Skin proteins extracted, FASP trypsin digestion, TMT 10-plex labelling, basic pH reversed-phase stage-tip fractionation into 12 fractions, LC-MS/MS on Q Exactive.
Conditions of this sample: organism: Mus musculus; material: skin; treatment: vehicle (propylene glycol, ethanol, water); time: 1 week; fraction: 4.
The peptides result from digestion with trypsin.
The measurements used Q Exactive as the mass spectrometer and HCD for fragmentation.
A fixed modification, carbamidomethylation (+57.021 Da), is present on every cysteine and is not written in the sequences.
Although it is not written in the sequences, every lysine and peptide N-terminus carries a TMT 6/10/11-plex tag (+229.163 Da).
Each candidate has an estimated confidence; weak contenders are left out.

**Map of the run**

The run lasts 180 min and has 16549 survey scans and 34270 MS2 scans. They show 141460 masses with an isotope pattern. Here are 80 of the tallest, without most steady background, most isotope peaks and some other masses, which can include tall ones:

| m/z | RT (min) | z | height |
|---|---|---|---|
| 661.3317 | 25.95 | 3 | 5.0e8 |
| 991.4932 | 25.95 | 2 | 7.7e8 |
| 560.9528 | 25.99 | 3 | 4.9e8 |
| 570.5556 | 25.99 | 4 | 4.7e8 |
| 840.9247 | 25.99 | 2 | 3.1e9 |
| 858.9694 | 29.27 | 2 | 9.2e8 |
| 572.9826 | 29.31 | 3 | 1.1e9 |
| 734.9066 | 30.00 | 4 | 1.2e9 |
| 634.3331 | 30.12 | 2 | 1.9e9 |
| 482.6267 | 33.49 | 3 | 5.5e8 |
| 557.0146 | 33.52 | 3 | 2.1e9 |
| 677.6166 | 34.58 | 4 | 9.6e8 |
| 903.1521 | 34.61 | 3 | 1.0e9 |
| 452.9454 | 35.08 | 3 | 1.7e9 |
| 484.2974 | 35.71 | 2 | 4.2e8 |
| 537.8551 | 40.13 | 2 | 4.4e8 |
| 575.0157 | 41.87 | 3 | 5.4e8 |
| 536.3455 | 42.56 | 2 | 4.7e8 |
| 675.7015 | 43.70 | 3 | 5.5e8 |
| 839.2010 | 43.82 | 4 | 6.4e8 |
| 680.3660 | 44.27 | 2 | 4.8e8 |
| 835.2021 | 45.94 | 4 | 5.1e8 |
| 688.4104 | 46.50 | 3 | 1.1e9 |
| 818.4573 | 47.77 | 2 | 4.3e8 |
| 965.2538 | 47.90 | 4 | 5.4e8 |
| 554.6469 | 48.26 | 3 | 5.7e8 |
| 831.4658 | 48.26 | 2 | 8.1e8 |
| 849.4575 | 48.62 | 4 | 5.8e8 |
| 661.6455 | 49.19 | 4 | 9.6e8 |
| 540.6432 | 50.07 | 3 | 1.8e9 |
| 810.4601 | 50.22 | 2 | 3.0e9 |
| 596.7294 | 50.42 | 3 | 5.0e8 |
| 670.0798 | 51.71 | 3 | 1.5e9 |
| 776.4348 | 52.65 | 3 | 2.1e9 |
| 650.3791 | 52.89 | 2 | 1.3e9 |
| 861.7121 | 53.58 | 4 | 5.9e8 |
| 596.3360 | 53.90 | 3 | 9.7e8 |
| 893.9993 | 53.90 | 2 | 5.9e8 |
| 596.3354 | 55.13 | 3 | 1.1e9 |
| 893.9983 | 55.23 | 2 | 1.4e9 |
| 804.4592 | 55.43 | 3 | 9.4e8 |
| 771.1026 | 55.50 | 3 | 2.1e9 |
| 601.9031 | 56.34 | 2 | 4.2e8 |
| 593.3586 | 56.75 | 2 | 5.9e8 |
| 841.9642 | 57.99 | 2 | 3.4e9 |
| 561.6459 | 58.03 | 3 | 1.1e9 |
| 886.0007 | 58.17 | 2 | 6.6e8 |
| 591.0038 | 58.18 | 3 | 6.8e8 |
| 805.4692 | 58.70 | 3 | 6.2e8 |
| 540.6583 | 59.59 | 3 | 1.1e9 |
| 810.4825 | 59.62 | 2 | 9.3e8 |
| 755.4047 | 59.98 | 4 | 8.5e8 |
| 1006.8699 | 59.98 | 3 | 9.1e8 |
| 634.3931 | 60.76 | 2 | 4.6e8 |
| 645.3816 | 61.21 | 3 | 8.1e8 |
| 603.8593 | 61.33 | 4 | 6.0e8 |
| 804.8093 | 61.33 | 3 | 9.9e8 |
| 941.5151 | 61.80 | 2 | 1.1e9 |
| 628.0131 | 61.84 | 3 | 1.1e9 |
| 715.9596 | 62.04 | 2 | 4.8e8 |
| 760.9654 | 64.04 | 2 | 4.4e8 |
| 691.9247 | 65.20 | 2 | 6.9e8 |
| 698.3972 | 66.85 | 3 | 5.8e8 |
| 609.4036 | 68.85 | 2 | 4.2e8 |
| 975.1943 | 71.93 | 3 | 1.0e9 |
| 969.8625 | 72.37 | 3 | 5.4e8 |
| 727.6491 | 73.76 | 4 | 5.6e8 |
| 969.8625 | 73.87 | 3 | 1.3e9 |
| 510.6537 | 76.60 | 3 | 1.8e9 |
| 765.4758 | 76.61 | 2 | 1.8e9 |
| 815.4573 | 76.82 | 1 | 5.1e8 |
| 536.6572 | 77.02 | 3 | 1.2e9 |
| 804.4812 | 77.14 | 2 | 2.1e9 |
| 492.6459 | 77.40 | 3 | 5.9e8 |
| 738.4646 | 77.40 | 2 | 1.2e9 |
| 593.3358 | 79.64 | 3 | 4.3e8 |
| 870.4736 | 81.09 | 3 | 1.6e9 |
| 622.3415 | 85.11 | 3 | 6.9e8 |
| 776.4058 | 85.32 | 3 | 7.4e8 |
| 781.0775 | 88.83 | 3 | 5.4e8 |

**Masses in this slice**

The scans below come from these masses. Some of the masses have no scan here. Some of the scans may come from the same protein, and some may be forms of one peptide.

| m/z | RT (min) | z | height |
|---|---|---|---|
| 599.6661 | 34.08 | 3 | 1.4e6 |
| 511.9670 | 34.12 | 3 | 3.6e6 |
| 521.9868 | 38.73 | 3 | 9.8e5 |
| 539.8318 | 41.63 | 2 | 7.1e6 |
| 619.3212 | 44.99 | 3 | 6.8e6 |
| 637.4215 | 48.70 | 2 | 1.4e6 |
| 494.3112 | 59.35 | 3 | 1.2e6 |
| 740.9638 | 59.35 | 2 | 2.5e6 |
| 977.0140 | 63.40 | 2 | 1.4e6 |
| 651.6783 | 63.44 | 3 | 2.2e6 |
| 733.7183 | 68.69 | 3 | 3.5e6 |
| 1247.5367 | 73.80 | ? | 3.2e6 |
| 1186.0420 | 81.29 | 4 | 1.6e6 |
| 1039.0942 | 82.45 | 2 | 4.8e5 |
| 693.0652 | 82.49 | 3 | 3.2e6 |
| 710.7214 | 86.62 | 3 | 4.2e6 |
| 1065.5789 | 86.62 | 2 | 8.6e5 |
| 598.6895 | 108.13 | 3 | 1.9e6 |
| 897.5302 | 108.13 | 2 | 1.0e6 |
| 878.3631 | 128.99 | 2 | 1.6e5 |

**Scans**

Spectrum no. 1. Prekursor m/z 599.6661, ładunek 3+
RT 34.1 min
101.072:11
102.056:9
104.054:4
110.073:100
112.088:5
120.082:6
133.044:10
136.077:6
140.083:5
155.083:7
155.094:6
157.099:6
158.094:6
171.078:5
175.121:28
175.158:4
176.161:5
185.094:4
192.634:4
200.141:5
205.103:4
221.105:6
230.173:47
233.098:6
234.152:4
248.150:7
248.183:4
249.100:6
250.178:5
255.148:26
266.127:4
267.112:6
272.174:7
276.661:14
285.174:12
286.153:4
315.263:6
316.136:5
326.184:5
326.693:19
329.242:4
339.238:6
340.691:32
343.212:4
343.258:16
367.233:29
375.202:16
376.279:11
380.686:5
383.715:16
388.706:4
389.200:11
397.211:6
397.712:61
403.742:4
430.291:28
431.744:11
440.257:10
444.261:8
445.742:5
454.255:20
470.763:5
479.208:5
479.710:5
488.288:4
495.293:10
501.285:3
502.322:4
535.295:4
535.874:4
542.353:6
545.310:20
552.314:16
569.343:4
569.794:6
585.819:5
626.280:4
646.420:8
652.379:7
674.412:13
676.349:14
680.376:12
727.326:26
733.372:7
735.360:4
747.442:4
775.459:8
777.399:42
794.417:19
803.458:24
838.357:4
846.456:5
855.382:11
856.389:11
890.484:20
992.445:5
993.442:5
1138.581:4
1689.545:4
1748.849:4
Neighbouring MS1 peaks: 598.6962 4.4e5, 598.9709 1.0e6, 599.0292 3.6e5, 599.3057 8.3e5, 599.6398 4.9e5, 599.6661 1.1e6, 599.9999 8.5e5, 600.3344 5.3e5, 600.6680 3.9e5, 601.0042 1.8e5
Annotated peaks: {"y1 +R": 175.12, "y2 +P": 272.17, "y3 +A": 343.21, "y4 +T": 444.26, "y5 +T": 545.31, "y6 +M": 676.35, "y7 +T": 777.40, "y7 2+": 389.20, "y8 +L": 890.48, "y8 2+": 445.74, "b1 +H": 367.23, "b2 +Q": 495.29, "b2 2+": 248.15, "b3 +G": 552.31, "b3 2+": 276.66, "b4 +Q": 680.38, "b4 2+": 340.69, "b5 +N": 794.42, "b5 2+": 397.71, "b6 2+ +L": 454.26, "y1-NH3": 158.09, "y2-NH3": 255.15, "y3-NH3": 326.18, "y7-NH3 2+": 380.69, "b5-H2O 2+": 388.71, "a1": 339.24, "a4": 652.38, "int. TM-CO": 205.10, "int. TM": 233.10, "Imm-Q": 101.07, "Imm-M": 104.05, "Imm-H": 110.07, "Imm-R-NH3": 112.09, "whole tag": 230.17}
Rank 1: HQGQNLLTMTTAPR
Certainty: 0.99
Protein: Amine oxidase [copper-containing] 3 (Aoc3, O70423, Mus musculus)
Probably mixed in: ISPFEHQTYCQR (3+, m/z 598.97): b2 430.29, y4 626.28, b4 674.41, y5 727.33, b5 803.46, y6 855.38, y7 992.45

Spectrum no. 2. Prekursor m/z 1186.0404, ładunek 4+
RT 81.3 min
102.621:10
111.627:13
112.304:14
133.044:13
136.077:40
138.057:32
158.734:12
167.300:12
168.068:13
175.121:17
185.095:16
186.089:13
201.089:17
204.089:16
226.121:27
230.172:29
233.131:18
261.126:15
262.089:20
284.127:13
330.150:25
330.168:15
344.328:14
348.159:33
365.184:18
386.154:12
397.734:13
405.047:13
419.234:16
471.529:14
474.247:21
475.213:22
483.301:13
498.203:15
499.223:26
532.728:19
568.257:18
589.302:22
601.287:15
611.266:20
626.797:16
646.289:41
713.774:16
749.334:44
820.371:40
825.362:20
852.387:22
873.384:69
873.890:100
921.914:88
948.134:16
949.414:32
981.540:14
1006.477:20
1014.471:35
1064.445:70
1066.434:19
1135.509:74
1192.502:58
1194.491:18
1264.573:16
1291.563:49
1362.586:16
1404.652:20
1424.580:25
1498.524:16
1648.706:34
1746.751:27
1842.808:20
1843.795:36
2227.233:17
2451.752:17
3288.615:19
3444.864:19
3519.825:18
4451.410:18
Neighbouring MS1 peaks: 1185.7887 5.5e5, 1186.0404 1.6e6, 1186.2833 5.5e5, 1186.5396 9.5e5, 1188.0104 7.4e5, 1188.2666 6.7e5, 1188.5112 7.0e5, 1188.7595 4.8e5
Annotated peaks: {"y1 +R": 175.12, "y4 +ANN": 474.25, "y7 +FAC": 852.39, "y10 +PGE": 1135.51, "y10 2+": 568.26, "y14": 1648.71, "y15 2+ +P": 873.38, "y16 +P": 1842.81, "y16 2+": 921.91, "b3 +QCA": 589.30, "b4 +C": 749.33, "b5 +A": 820.37, "b6 +E": 949.41, "b7 +D": 1064.45, "b8 +Q": 1192.50, "b9 +V": 1291.56, "b10 +L": 1404.65, "int. PGE": 284.13, "int. PSY-H2O": 330.15, "int. LDT": 330.17, "int. PSY": 348.16, "int. PQC": 386.15, "int. PPQCQ": 611.27, "Imm-C(cam)": 133.04, "Imm-Y": 136.08, "whole tag": 230.17, "y15 2+ isotope": 873.89}
Rank 1: QCACAEDQVLDTDGVTCLANPSYVPPPQCQPGEFACANNR with an M+2 precursor
Certainty: 0.75
Runners-up: QCACAEDQVLDTDGVTCLANPSYVPPPQCQ[Deamidated]PGEFACANNR with an M+1 precursor, probability 0.05
Protein: Prolow-density lipoprotein receptor-related protein 1 (Lrp1, Q91ZX7, Mus musculus)

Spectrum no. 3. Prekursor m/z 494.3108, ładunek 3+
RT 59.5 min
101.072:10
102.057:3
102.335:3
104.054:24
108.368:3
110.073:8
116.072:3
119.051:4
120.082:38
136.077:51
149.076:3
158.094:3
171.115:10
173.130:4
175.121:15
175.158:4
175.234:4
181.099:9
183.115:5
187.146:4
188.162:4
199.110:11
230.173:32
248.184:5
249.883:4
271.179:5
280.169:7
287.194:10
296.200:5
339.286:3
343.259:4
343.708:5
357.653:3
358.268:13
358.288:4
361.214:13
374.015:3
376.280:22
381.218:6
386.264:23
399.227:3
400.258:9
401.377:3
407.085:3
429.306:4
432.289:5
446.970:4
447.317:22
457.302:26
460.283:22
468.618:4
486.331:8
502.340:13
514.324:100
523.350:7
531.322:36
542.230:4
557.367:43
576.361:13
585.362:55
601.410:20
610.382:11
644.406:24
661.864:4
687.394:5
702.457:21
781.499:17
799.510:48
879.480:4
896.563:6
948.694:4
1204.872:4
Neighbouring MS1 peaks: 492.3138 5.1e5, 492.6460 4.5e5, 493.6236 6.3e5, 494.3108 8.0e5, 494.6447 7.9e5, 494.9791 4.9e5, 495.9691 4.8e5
Annotated peaks: {"y1 +R": 175.12, "y4 +TLL": 502.34, "y5 +V": 601.41, "y6 +T": 702.46, "y7 +P": 799.51, "y7 2+": 400.26, "y8 +P": 896.56, "b1 +G": 287.19, "b2 +V": 386.26, "b3 +A": 457.30, "b4 +G": 514.32, "b5 +A": 585.36, "y1-NH3": 158.09, "y2-NH3": 271.18, "y7-H2O": 781.50, "a2": 358.27, "a3": 429.31, "a4": 486.33, "a5": 557.37, "int. VA": 171.12, "int. PT-H2O": 181.10, "int. PT": 199.11, "int. PTVT": 399.23, "whole tag": 230.17}
Rank 1: GVAGAPPTVTLLR
Certainty: 0.99
Protein: Prolow-density lipoprotein receptor-related protein 1 (Lrp1, Q91ZX7, Mus musculus)

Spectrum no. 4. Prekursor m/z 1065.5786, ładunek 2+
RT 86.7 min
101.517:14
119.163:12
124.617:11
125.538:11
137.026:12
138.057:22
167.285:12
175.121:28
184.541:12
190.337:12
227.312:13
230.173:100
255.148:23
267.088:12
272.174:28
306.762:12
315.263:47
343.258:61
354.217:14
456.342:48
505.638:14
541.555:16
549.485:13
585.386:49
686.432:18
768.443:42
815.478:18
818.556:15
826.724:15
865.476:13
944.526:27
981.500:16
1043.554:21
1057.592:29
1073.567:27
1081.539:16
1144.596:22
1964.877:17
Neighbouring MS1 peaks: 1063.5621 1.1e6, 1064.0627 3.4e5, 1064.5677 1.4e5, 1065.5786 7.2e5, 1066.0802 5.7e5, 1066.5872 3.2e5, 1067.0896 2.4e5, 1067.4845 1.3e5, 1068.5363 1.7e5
Annotated peaks: {"y1 +R": 175.12, "y2 +P": 272.17, "y8": 768.44, "y11 +AAF": 1057.59, "b1 +L": 343.26, "b2 +L": 456.34, "b3 +E": 585.39, "b4 +T": 686.43, "b5 +E": 815.48, "b6 +E": 944.53, "b7 +E": 1073.57, "b8 +A": 1144.60, "y2-NH3": 255.15, "a1": 315.26, "whole tag": 230.17}
Rank 1: LLETEEEAAFPLGGATPR
Certainty: 0.99
Protein: Amine oxidase [copper-containing] 3 (Aoc3, O70423, Mus musculus)

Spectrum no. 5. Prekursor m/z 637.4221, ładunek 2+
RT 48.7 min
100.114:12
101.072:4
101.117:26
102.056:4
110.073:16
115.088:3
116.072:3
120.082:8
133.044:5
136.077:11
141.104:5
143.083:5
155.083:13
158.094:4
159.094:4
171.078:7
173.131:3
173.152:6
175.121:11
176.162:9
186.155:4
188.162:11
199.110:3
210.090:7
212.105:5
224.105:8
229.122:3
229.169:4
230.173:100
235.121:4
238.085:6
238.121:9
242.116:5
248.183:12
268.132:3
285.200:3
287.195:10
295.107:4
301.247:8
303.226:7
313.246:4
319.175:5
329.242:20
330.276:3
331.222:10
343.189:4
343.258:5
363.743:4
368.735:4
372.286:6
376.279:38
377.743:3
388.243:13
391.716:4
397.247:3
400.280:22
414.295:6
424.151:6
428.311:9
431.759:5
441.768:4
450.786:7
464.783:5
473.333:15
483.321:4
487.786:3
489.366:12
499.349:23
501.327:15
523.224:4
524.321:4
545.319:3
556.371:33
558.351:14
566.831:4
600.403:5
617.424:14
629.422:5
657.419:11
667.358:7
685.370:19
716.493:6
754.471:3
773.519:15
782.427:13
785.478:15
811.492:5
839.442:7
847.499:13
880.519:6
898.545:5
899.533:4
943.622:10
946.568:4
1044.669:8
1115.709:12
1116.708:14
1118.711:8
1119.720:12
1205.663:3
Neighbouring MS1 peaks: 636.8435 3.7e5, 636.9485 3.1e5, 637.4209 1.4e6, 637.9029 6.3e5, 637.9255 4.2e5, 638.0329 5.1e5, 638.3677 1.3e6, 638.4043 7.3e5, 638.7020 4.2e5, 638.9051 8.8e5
Annotated peaks: {"y1 +K": 376.28, "y2 +L": 489.37, "y3 +Q": 617.42, "y4 +V": 716.49, "y5 +G": 773.52, "y7 +GI": 943.62, "b1 +T": 331.22, "b2 +G": 388.24, "b3 +I": 501.33, "b4 +G": 558.35, "b5 +V": 657.42, "b6 +Q": 785.48, "y3-NH3": 600.40, "b3-H2O": 483.32, "a1": 303.23, "a3": 473.33, "a5": 629.42, "Imm-Q": 101.07, "whole tag": 230.17}
Rank 1: TGIGVQLK
Certainty: 0.99
Protein: Prolow-density lipoprotein receptor-related protein 1 (Lrp1, Q91ZX7, Mus musculus)

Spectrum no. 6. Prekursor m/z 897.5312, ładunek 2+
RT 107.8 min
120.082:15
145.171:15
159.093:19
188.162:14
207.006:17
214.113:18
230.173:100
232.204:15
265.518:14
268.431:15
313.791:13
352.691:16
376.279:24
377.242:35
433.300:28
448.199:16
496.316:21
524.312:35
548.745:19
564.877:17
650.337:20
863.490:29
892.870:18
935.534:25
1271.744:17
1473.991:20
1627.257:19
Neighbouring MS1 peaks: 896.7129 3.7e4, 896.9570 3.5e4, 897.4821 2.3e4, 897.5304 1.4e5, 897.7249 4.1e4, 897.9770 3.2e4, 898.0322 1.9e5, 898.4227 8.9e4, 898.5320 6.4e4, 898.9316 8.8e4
Annotated peaks: {"y1 +K": 376.28, "y2 +G": 433.30, "b1 +F": 377.24, "b2 +F": 524.31, "b5 +PLE": 863.49, "a2": 496.32, "Imm-F": 120.08, "Imm-W": 159.09, "whole tag": 230.17}
Rank 1: FFPLEAWQIGK
Certainty: 0.99
Protein: glutathione transferase (Gm20441, G3UYJ7, Mus musculus)

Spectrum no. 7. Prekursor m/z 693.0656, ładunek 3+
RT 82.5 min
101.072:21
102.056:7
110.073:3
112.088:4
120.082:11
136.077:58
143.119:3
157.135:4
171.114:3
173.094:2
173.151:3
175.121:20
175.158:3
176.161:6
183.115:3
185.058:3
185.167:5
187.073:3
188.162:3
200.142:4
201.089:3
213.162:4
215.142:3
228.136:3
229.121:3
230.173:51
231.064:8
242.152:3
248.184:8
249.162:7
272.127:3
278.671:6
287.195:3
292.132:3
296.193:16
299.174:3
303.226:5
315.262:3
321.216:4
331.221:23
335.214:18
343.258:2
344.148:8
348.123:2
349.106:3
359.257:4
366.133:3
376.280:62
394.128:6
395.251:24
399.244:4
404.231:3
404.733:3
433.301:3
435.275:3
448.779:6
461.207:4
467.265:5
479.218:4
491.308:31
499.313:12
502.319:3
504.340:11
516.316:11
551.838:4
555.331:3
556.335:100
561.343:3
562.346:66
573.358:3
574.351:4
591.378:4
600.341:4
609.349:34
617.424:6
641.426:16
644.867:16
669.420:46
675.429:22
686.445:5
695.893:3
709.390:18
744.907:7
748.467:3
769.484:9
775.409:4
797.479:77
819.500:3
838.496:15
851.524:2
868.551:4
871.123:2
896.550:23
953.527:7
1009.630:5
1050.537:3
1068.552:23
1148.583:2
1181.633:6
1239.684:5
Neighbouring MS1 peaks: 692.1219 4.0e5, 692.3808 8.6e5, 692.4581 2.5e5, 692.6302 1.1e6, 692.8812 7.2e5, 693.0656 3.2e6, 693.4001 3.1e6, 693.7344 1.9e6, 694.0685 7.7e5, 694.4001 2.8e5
Annotated peaks: {"y1 +K": 376.28, "y2 +D": 491.31, "y3 +A": 562.35, "y4 +L": 675.43, "y5 +Y": 838.50, "y6 +D": 953.53, "y7 +N[Deamidated]": 1068.55, "y8 +L": 1181.63, "b1 +T": 331.22, "b3 +PA": 499.31, "b4 +G": 556.34, "b5 +L": 669.42, "b6 +Q": 797.48, "b7 +V": 896.55, "b8 +L": 1009.63, "b10 +N[Deamidated]D": 1239.68, "y1-NH3": 359.26, "y7-H2O": 1050.54, "a1": 303.23, "a5": 641.43, "a6": 769.48, "a7": 868.55, "int. GL-CO": 143.12, "int. GL": 171.11, "int. VL-CO": 185.17, "int. AD": 187.07, "int. QV-CO": 200.14, "int. VL": 213.16, "int. QV": 228.14, "int. LN[Deamidated]": 229.12, "int. N[Deamidated]D": 231.06, "int. LQ": 242.15, "int. GLQ": 299.17, "int. LN[Deamidated]D": 344.15, "int. N[Deamidated]DY": 394.13, "int. PAGLQ": 467.27, "Imm-Q": 101.07, "Imm-Y": 136.08, "whole tag": 230.17}
Rank 1: TPAGLQVLN[Deamidated]DYLADK
Certainty: 0.99
Protein: Elongation factor 1-beta (Eef1b, O70251, Mus musculus)

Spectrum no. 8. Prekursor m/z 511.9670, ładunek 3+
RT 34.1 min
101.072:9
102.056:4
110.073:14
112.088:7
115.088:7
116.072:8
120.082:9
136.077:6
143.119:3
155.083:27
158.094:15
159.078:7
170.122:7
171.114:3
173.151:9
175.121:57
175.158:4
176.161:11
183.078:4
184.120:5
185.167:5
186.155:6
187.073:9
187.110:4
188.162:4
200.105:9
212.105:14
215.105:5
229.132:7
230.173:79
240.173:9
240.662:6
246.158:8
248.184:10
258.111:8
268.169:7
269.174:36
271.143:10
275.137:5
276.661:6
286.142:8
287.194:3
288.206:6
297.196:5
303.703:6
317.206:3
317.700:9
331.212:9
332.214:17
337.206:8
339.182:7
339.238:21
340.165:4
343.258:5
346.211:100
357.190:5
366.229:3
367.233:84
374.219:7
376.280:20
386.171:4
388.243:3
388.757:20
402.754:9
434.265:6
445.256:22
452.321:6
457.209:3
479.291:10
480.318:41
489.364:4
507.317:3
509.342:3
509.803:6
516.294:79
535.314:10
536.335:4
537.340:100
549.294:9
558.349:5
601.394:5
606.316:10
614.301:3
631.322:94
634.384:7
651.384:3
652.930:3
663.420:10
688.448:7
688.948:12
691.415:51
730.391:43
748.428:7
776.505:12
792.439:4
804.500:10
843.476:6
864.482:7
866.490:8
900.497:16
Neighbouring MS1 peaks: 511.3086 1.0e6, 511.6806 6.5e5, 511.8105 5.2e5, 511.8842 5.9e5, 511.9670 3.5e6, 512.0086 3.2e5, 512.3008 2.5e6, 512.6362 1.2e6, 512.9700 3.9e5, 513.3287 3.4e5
Annotated peaks: {"y1 +R": 175.12, "y2 +A": 246.16, "y3 +Q": 374.22, "y4 +A": 445.26, "y5 +A": 516.29, "y6 +D": 631.32, "y7 +V": 730.39, "y8 +L": 843.48, "y9 +G": 900.50, "b1 +H": 367.23, "b1 2+": 184.12, "b2 +L": 480.32, "b2 2+": 240.66, "b3 +G": 537.34, "b3 2+": 269.17, "b4 2+ +P": 317.70, "b5 +G": 691.42, "b5 2+": 346.21, "b6 +L": 804.50, "b6 2+": 402.75, "b8 2+ +VD": 509.80, "y1-NH3": 158.09, "y2-NH3": 229.13, "y3-NH3": 357.19, "y6-NH3": 614.30, "b5-H2O 2+": 337.21, "a1": 339.24, "a2": 452.32, "a3": 509.34, "a5": 663.42, "a6": 776.51, "int. LG-CO": 143.12, "int. GP": 155.08, "int. DA-CO": 159.08, "int. LG": 171.11, "int. DA": 187.07, "int. VD-CO": 187.11, "int. AQ": 200.11, "int. GPG": 212.11, "int. VD": 215.11, "int. DAA": 258.11, "int. LGP": 268.17, "int. AAQ": 271.14, "int. VDA": 286.14, "int. DAAQ": 386.17, "Imm-Q": 101.07, "Imm-H": 110.07, "Imm-R-NH3": 112.09, "whole tag": 230.17}
Rank 1: HLGPGLVDAAQAR
Certainty: 0.99
Protein: Amine oxidase [copper-containing] 3 (Aoc3, O70423, Mus musculus) (or a close relative)

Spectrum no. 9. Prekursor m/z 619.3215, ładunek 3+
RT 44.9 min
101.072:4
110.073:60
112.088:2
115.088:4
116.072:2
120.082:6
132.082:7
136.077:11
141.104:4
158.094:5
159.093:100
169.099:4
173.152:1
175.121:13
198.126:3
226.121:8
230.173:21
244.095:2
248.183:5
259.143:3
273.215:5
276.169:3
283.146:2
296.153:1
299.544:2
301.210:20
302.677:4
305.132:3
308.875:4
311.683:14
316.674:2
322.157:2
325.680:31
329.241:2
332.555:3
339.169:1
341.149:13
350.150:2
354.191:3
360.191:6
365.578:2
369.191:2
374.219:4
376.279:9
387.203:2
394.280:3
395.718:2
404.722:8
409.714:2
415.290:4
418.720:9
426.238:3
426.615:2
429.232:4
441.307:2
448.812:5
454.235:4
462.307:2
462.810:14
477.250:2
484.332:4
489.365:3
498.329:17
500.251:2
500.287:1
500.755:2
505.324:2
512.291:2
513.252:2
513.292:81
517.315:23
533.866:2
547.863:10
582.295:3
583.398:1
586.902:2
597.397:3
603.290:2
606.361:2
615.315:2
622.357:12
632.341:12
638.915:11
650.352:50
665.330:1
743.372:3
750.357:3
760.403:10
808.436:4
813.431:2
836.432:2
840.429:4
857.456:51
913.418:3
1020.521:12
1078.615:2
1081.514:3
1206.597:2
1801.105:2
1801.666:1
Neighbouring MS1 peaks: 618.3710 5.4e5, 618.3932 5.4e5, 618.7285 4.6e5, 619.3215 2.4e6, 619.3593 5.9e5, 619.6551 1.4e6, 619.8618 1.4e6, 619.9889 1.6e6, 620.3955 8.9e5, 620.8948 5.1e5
Annotated peaks: {"y1 +R": 175.12, "y2 +T": 276.17, "y4 +LQ": 517.32, "y5 +D": 632.34, "y5 2+": 316.67, "y6 +Q": 760.40, "y7 +P": 857.46, "y7 2+": 429.23, "y8 +Y": 1020.52, "y9 +W": 1206.60, "b1 +A": 301.21, "b3 +PD": 513.29, "b4 +H": 650.35, "b4 2+": 325.68, "b5 +W": 836.43, "b5 2+": 418.72, "b6 2+ +Y": 500.25, "y1-NH3": 158.09, "y2-NH3": 259.14, "y3-NH3": 387.20, "y4-NH3": 500.29, "y5-NH3": 615.32, "y6-NH3": 743.37, "y7-NH3": 840.43, "b5-H2O 2+": 409.71, "a1": 273.22, "a4": 622.36, "a5": 808.44, "int. PQ-CO": 198.13, "int. PQ": 226.12, "int. QD": 244.10, "int. PQD": 341.15, "int. PDH": 350.15, "int. PQDL": 454.24, "int. PQDLQ": 582.30, "Imm-Q": 101.07, "Imm-H": 110.07, "Imm-R-NH3": 112.09, "Imm-Y": 136.08, "Imm-W": 159.09, "whole tag": 230.17}
Rank 1: APDHWYPQDLQTR
Certainty: 0.99
Protein: glutathione transferase (Gm20441, G3UYJ7, Mus musculus)

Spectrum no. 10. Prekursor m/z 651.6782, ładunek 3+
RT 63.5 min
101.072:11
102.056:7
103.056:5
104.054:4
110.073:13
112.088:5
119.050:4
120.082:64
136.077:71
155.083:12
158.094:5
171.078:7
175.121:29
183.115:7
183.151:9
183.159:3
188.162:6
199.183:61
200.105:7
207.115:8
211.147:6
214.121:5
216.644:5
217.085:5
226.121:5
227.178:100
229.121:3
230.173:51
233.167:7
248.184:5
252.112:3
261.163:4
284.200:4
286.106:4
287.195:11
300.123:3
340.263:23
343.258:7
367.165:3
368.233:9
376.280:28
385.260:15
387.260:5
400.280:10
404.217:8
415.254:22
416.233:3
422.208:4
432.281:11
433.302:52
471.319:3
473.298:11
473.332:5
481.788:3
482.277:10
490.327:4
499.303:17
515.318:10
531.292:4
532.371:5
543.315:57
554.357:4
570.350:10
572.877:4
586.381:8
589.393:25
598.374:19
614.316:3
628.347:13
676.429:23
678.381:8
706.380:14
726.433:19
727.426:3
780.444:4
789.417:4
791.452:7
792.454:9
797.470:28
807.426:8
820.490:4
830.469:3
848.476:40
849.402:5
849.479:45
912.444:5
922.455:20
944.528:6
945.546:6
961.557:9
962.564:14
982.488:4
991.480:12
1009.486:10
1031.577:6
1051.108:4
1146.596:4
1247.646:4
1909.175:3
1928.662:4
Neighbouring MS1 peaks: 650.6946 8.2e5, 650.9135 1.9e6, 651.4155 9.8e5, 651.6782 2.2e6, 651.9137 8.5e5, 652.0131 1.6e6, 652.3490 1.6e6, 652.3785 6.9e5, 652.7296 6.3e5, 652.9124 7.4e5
Annotated peaks: {"y1 +R": 175.12, "y3 +PL": 385.26, "y4 +N": 499.30, "y5 +V": 598.37, "y6 +Q": 726.43, "y7 +A": 797.47, "y9 +SF": 1031.58, "y10 +D": 1146.60, "y11 +T": 1247.65, "b1 +G": 287.20, "b2 +Q": 415.25, "b3 +Q": 543.32, "b4 +Y": 706.38, "b5 +T": 807.43, "b6 +D": 922.46, "b7 +S": 1009.49, "y1-NH3": 158.09, "y3-NH3": 368.23, "y4-NH3": 482.28, "y7-NH3": 780.44, "b5-H2O": 789.42, "b7-H2O": 991.48, "a2": 387.26, "a3": 515.32, "a4": 678.38, "Imm-Q": 101.07, "Imm-R-NH3": 112.09, "Imm-F": 120.08, "Imm-Y": 136.08, "whole tag": 230.17}
Rank 1: GQQYTDSFAQVNPLR
Certainty: 0.99
Protein: glutathione transferase (Gm20441, G3UYJ7, Mus musculus)

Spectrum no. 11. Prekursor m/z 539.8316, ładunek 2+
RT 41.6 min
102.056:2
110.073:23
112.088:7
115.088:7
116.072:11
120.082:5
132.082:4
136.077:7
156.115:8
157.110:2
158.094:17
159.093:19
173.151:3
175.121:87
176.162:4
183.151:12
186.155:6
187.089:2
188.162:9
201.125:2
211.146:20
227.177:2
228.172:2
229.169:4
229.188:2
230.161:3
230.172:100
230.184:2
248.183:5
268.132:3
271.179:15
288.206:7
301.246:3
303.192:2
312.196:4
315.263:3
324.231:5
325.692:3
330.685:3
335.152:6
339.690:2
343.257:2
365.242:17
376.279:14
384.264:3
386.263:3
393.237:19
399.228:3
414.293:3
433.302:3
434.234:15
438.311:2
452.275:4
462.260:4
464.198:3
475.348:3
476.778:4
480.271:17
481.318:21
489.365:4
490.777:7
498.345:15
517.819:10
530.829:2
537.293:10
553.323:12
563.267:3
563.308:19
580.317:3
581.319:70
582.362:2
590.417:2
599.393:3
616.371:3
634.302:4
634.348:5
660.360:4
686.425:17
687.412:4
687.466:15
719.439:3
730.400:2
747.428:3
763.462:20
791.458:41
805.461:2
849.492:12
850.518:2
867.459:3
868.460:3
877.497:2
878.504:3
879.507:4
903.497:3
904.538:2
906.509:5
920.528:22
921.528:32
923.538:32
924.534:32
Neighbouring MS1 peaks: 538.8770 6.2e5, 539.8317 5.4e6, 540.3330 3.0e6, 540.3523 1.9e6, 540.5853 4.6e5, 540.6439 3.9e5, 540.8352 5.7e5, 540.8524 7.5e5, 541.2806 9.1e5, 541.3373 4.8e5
Annotated peaks: {"y1 +R": 175.12, "y2 +I": 288.21, "y4 +PL": 498.35, "y5 +T": 599.39, "y6 +S": 686.43, "b1 +Y": 393.24, "b2 +S": 480.27, "b3 +T": 581.32, "b5 +PL": 791.46, "b6 +I": 904.54, "y1-H2O": 157.11, "y1-NH3": 158.09, "y2-NH3": 271.18, "y3-NH3": 384.26, "y4-NH3": 481.32, "y5-NH3": 582.36, "b2-H2O": 462.26, "b3-H2O": 563.31, "b4-H2O": 660.36, "a1": 365.24, "a2": 452.28, "a3": 553.32, "a5": 763.46, "prec-H2O 2+": 530.83, "int. TPL": 312.20, "int. PLI": 324.23, "int. STPL": 399.23, "Imm-R-NH3": 112.09, "Imm-Y": 136.08, "whole tag": 230.17}
Rank 1: YSTPLIR
Certainty: 0.95
Protein: Amine oxidase [copper-containing] 3 (Aoc3, O70423, Mus musculus)

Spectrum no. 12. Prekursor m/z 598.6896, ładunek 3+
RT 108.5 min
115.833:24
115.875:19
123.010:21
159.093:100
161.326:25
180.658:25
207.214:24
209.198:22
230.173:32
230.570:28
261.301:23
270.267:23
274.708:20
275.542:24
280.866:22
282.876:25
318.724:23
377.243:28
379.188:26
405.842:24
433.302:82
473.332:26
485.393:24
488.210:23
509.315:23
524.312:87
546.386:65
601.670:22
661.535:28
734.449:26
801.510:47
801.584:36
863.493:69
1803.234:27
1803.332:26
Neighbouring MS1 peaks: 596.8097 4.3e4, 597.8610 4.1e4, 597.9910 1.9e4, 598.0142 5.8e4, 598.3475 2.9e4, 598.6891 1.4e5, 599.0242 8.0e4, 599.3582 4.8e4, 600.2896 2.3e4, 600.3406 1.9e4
Same neutral mass as scan 6, at another charge. Shared peaks include scan 6's b1, b2, b5 and y2.
Annotated peaks: {"y2 +GK": 433.30, "y3 +I": 546.39, "b1 +F": 377.24, "b2 +F": 524.31, "b4 +PL": 734.45, "b5 +E": 863.49, "Imm-W": 159.09, "whole tag": 230.17}
Rank 1: FFPLEAWQIGK
Certainty: 0.99
Protein: glutathione transferase (Gm20441, G3UYJ7, Mus musculus)

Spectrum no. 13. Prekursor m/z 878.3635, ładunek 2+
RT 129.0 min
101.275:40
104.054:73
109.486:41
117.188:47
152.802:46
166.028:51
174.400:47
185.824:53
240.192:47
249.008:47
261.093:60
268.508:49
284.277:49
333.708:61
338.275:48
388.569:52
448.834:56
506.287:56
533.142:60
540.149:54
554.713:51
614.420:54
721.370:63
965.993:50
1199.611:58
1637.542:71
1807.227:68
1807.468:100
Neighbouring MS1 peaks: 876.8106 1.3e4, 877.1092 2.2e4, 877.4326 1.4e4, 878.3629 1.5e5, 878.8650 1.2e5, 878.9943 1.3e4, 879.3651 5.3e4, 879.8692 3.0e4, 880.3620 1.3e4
Annotated peaks: no ion series assigned
Rank 1: no reliable match

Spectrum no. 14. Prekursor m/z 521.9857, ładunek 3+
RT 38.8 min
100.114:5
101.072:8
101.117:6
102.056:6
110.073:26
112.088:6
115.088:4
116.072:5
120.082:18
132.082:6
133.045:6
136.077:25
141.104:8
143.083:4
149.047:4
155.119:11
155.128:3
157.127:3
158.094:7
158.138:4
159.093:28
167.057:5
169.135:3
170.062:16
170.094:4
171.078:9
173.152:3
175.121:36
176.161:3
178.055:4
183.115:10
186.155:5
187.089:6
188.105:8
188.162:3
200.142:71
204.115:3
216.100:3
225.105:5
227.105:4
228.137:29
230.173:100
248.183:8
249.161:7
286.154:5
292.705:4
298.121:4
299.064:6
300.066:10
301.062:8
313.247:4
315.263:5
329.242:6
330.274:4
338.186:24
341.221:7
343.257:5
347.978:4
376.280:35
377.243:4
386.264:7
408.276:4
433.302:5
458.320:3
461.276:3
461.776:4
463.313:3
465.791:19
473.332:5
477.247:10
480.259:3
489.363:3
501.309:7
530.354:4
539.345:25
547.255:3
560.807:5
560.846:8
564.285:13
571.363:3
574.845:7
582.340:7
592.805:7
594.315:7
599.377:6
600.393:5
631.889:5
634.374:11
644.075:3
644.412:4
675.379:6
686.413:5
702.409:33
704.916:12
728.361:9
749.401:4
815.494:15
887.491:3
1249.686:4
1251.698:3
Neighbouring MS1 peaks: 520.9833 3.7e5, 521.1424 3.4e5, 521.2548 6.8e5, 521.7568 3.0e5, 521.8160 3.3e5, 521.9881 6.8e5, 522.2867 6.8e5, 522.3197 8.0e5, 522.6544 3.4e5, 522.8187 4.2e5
Annotated peaks: {"y1 +R": 175.12, "y5": 634.37, "y6 +D": 749.40, "b1 +V": 329.24, "b3 2+ +KE": 408.28, "b4 2+ +D": 465.79, "b5 2+ +A": 501.31, "b6 2+ +F": 574.85, "y1-NH3": 158.09, "y2-NH3": 286.15, "b8-H2O 2+": 686.41, "Imm-Q": 101.07, "Imm-E": 102.06, "Imm-R-NH3": 112.09, "Imm-F": 120.08, "whole tag": 230.17}
Rank 1: VKEDAFLQR
Certainty: 0.80
Protein: Epidermal growth factor receptor (Egfr, Q01279, Mus musculus), if the peptide is right

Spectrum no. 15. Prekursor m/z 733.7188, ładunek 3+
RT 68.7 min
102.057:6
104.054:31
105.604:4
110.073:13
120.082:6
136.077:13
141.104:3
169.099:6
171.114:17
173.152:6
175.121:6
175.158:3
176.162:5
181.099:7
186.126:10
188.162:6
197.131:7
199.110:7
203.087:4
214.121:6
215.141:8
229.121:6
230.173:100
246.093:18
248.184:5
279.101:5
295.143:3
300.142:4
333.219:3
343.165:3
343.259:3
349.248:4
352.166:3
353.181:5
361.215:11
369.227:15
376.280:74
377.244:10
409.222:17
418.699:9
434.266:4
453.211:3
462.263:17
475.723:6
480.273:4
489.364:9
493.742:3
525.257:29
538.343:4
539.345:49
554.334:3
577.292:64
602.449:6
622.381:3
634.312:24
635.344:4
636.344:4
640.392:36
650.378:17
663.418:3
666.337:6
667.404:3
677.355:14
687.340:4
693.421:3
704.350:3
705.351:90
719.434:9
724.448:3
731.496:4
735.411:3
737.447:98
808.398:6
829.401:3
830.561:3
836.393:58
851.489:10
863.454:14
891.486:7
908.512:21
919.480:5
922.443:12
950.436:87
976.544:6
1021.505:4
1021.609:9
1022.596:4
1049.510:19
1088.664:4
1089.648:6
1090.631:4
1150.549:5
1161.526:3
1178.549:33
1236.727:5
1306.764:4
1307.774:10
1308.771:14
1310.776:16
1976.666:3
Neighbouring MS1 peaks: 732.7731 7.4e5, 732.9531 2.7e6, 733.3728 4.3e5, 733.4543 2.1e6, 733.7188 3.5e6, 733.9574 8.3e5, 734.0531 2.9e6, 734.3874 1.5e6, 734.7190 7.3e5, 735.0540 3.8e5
Annotated peaks: {"y1 +K": 376.28, "y2 +Y": 539.35, "y3 +T": 640.39, "y4 +P": 737.45, "y4 2+": 369.23, "y5 +N": 851.49, "y6 +G": 908.51, "b1 +M": 361.22, "b2 +T": 462.26, "b3 +N[Deamidated]": 577.29, "b4 +G": 634.31, "b5 +A": 705.35, "b6 +M": 836.39, "b7 +N": 950.44, "b8 +V": 1049.51, "b9 +E": 1178.55, "y3-H2O": 622.38, "y4-H2O": 719.43, "y6-NH3": 891.49, "b5-H2O": 687.34, "b9-NH3": 1161.53, "a1": 333.22, "a2": 434.27, "a5": 677.36, "a6": 808.40, "a7": 922.44, "a8": 1021.51, "a9": 1150.55, "int. IG": 171.11, "int. PT-H2O": 181.10, "int. NV-CO": 186.13, "int. PT": 199.11, "int. AM": 203.09, "int. NV": 214.12, "int. VE": 229.12, "int. MN": 246.09, "int. NVE": 343.17, "Imm-E": 102.06, "Imm-M": 104.05, "Imm-Y": 136.08, "whole tag": 230.17}
Rank 1: MTN[Deamidated]GAMNVEIGNPTYK
Certainty: 0.99
Protein: Prolow-density lipoprotein receptor-related protein 1 (Lrp1, Q91ZX7, Mus musculus)

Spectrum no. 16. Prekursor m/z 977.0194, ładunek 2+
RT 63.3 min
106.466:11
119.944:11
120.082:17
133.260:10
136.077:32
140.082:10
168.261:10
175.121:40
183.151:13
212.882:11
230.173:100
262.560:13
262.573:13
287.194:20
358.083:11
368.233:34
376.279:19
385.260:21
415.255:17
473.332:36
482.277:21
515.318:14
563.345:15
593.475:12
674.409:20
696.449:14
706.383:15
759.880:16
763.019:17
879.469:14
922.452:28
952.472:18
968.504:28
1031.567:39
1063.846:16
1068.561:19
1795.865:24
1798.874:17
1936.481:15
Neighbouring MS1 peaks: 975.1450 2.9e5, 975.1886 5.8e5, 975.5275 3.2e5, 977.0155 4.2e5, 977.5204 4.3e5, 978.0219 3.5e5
Same neutral mass as scan 10, in a different charge state and at about the same time. The peaks in common include that scan's b1, b2, b4, b6, y1, y3 and y9.
Annotated peaks: {"y1 +R": 175.12, "y3 +PL": 385.26, "y9": 1031.57, "b1 +G": 287.19, "b2 +Q": 415.26, "b4 +QY": 706.38, "b6 +TD": 922.45, "y3-NH3": 368.23, "y4-NH3": 482.28, "a3": 515.32, "prec-NH3 2+": 968.50, "Imm-F": 120.08, "Imm-Y": 136.08, "whole tag": 230.17}
Rank 1: GQQYTDSFAQVNPLR
Certainty: 0.90
Protein: glutathione transferase (Gm20441, G3UYJ7, Mus musculus)

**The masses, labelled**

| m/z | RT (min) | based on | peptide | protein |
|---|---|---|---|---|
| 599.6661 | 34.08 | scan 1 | HQGQNLLTMTTAPR | Aoc3 |
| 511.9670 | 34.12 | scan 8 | HLGPGLVDAAQAR | Aoc3 (or a close relative) |
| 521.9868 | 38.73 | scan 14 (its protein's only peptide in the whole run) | VKEDAFLQR (uncertain) | Egfr, if the peptide is right (rests on one peptide) |
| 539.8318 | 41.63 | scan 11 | YSTPLIR | Aoc3 |
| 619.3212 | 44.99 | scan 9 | APDHWYPQDLQTR | glutathione transferase (G3UYJ7) |
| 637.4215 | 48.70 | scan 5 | TGIGVQLK | Lrp1 |
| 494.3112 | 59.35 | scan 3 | GVAGAPPTVTLLR | Lrp1 |
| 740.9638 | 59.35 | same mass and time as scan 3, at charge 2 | GVAGAPPTVTLLR | Lrp1 |
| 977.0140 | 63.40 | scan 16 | GQQYTDSFAQVNPLR | glutathione transferase (G3UYJ7) |
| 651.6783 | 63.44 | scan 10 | GQQYTDSFAQVNPLR | glutathione transferase (G3UYJ7) |
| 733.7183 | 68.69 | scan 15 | MTN[Deamidated]GAMNVEIGNPTYK | Lrp1 |
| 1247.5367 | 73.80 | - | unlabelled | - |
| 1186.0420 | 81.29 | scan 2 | QCACAEDQVLDTDGVTCLANPSYVPPPQCQPGEFACANNR with an M+2 precursor (uncertain) | Lrp1 |
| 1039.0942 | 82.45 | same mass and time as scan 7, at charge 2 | TPAGLQVLN[Deamidated]DYLADK | Eef1b |
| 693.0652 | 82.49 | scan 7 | TPAGLQVLN[Deamidated]DYLADK | Eef1b |
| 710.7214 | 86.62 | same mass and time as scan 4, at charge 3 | LLETEEEAAFPLGGATPR | Aoc3 |
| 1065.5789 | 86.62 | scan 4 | LLETEEEAAFPLGGATPR | Aoc3 |
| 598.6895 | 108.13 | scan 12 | FFPLEAWQIGK | glutathione transferase (G3UYJ7) |
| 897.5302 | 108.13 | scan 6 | FFPLEAWQIGK | glutathione transferase (G3UYJ7) |
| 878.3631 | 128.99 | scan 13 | unlabelled | - |

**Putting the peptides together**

- Scans 1, 4, 8 and 11: 4 peptides of Amine oxidase [copper-containing] 3 (Aoc3, O70423, Mus musculus). These scans cover residues 78-90, 203-216, 394-400 and 568-585 of its 765 residues. 1 of the peptides could also come from a close relative.
- Scans 2, 3, 5 and 15: 4 peptides of Prolow-density lipoprotein receptor-related protein 1 (Lrp1, Q91ZX7, Mus musculus). These scans cover residues 772-784, 827-866, 2137-2144 and 4460-4475 of its 4545 residues.
- Scans 6, 9, 10, 12 and 16: 3 peptides of glutathione transferase (Gm20441, G3UYJ7, Mus musculus). These scans cover residues 37-51, 79-91 and 239-249 of its 252 residues.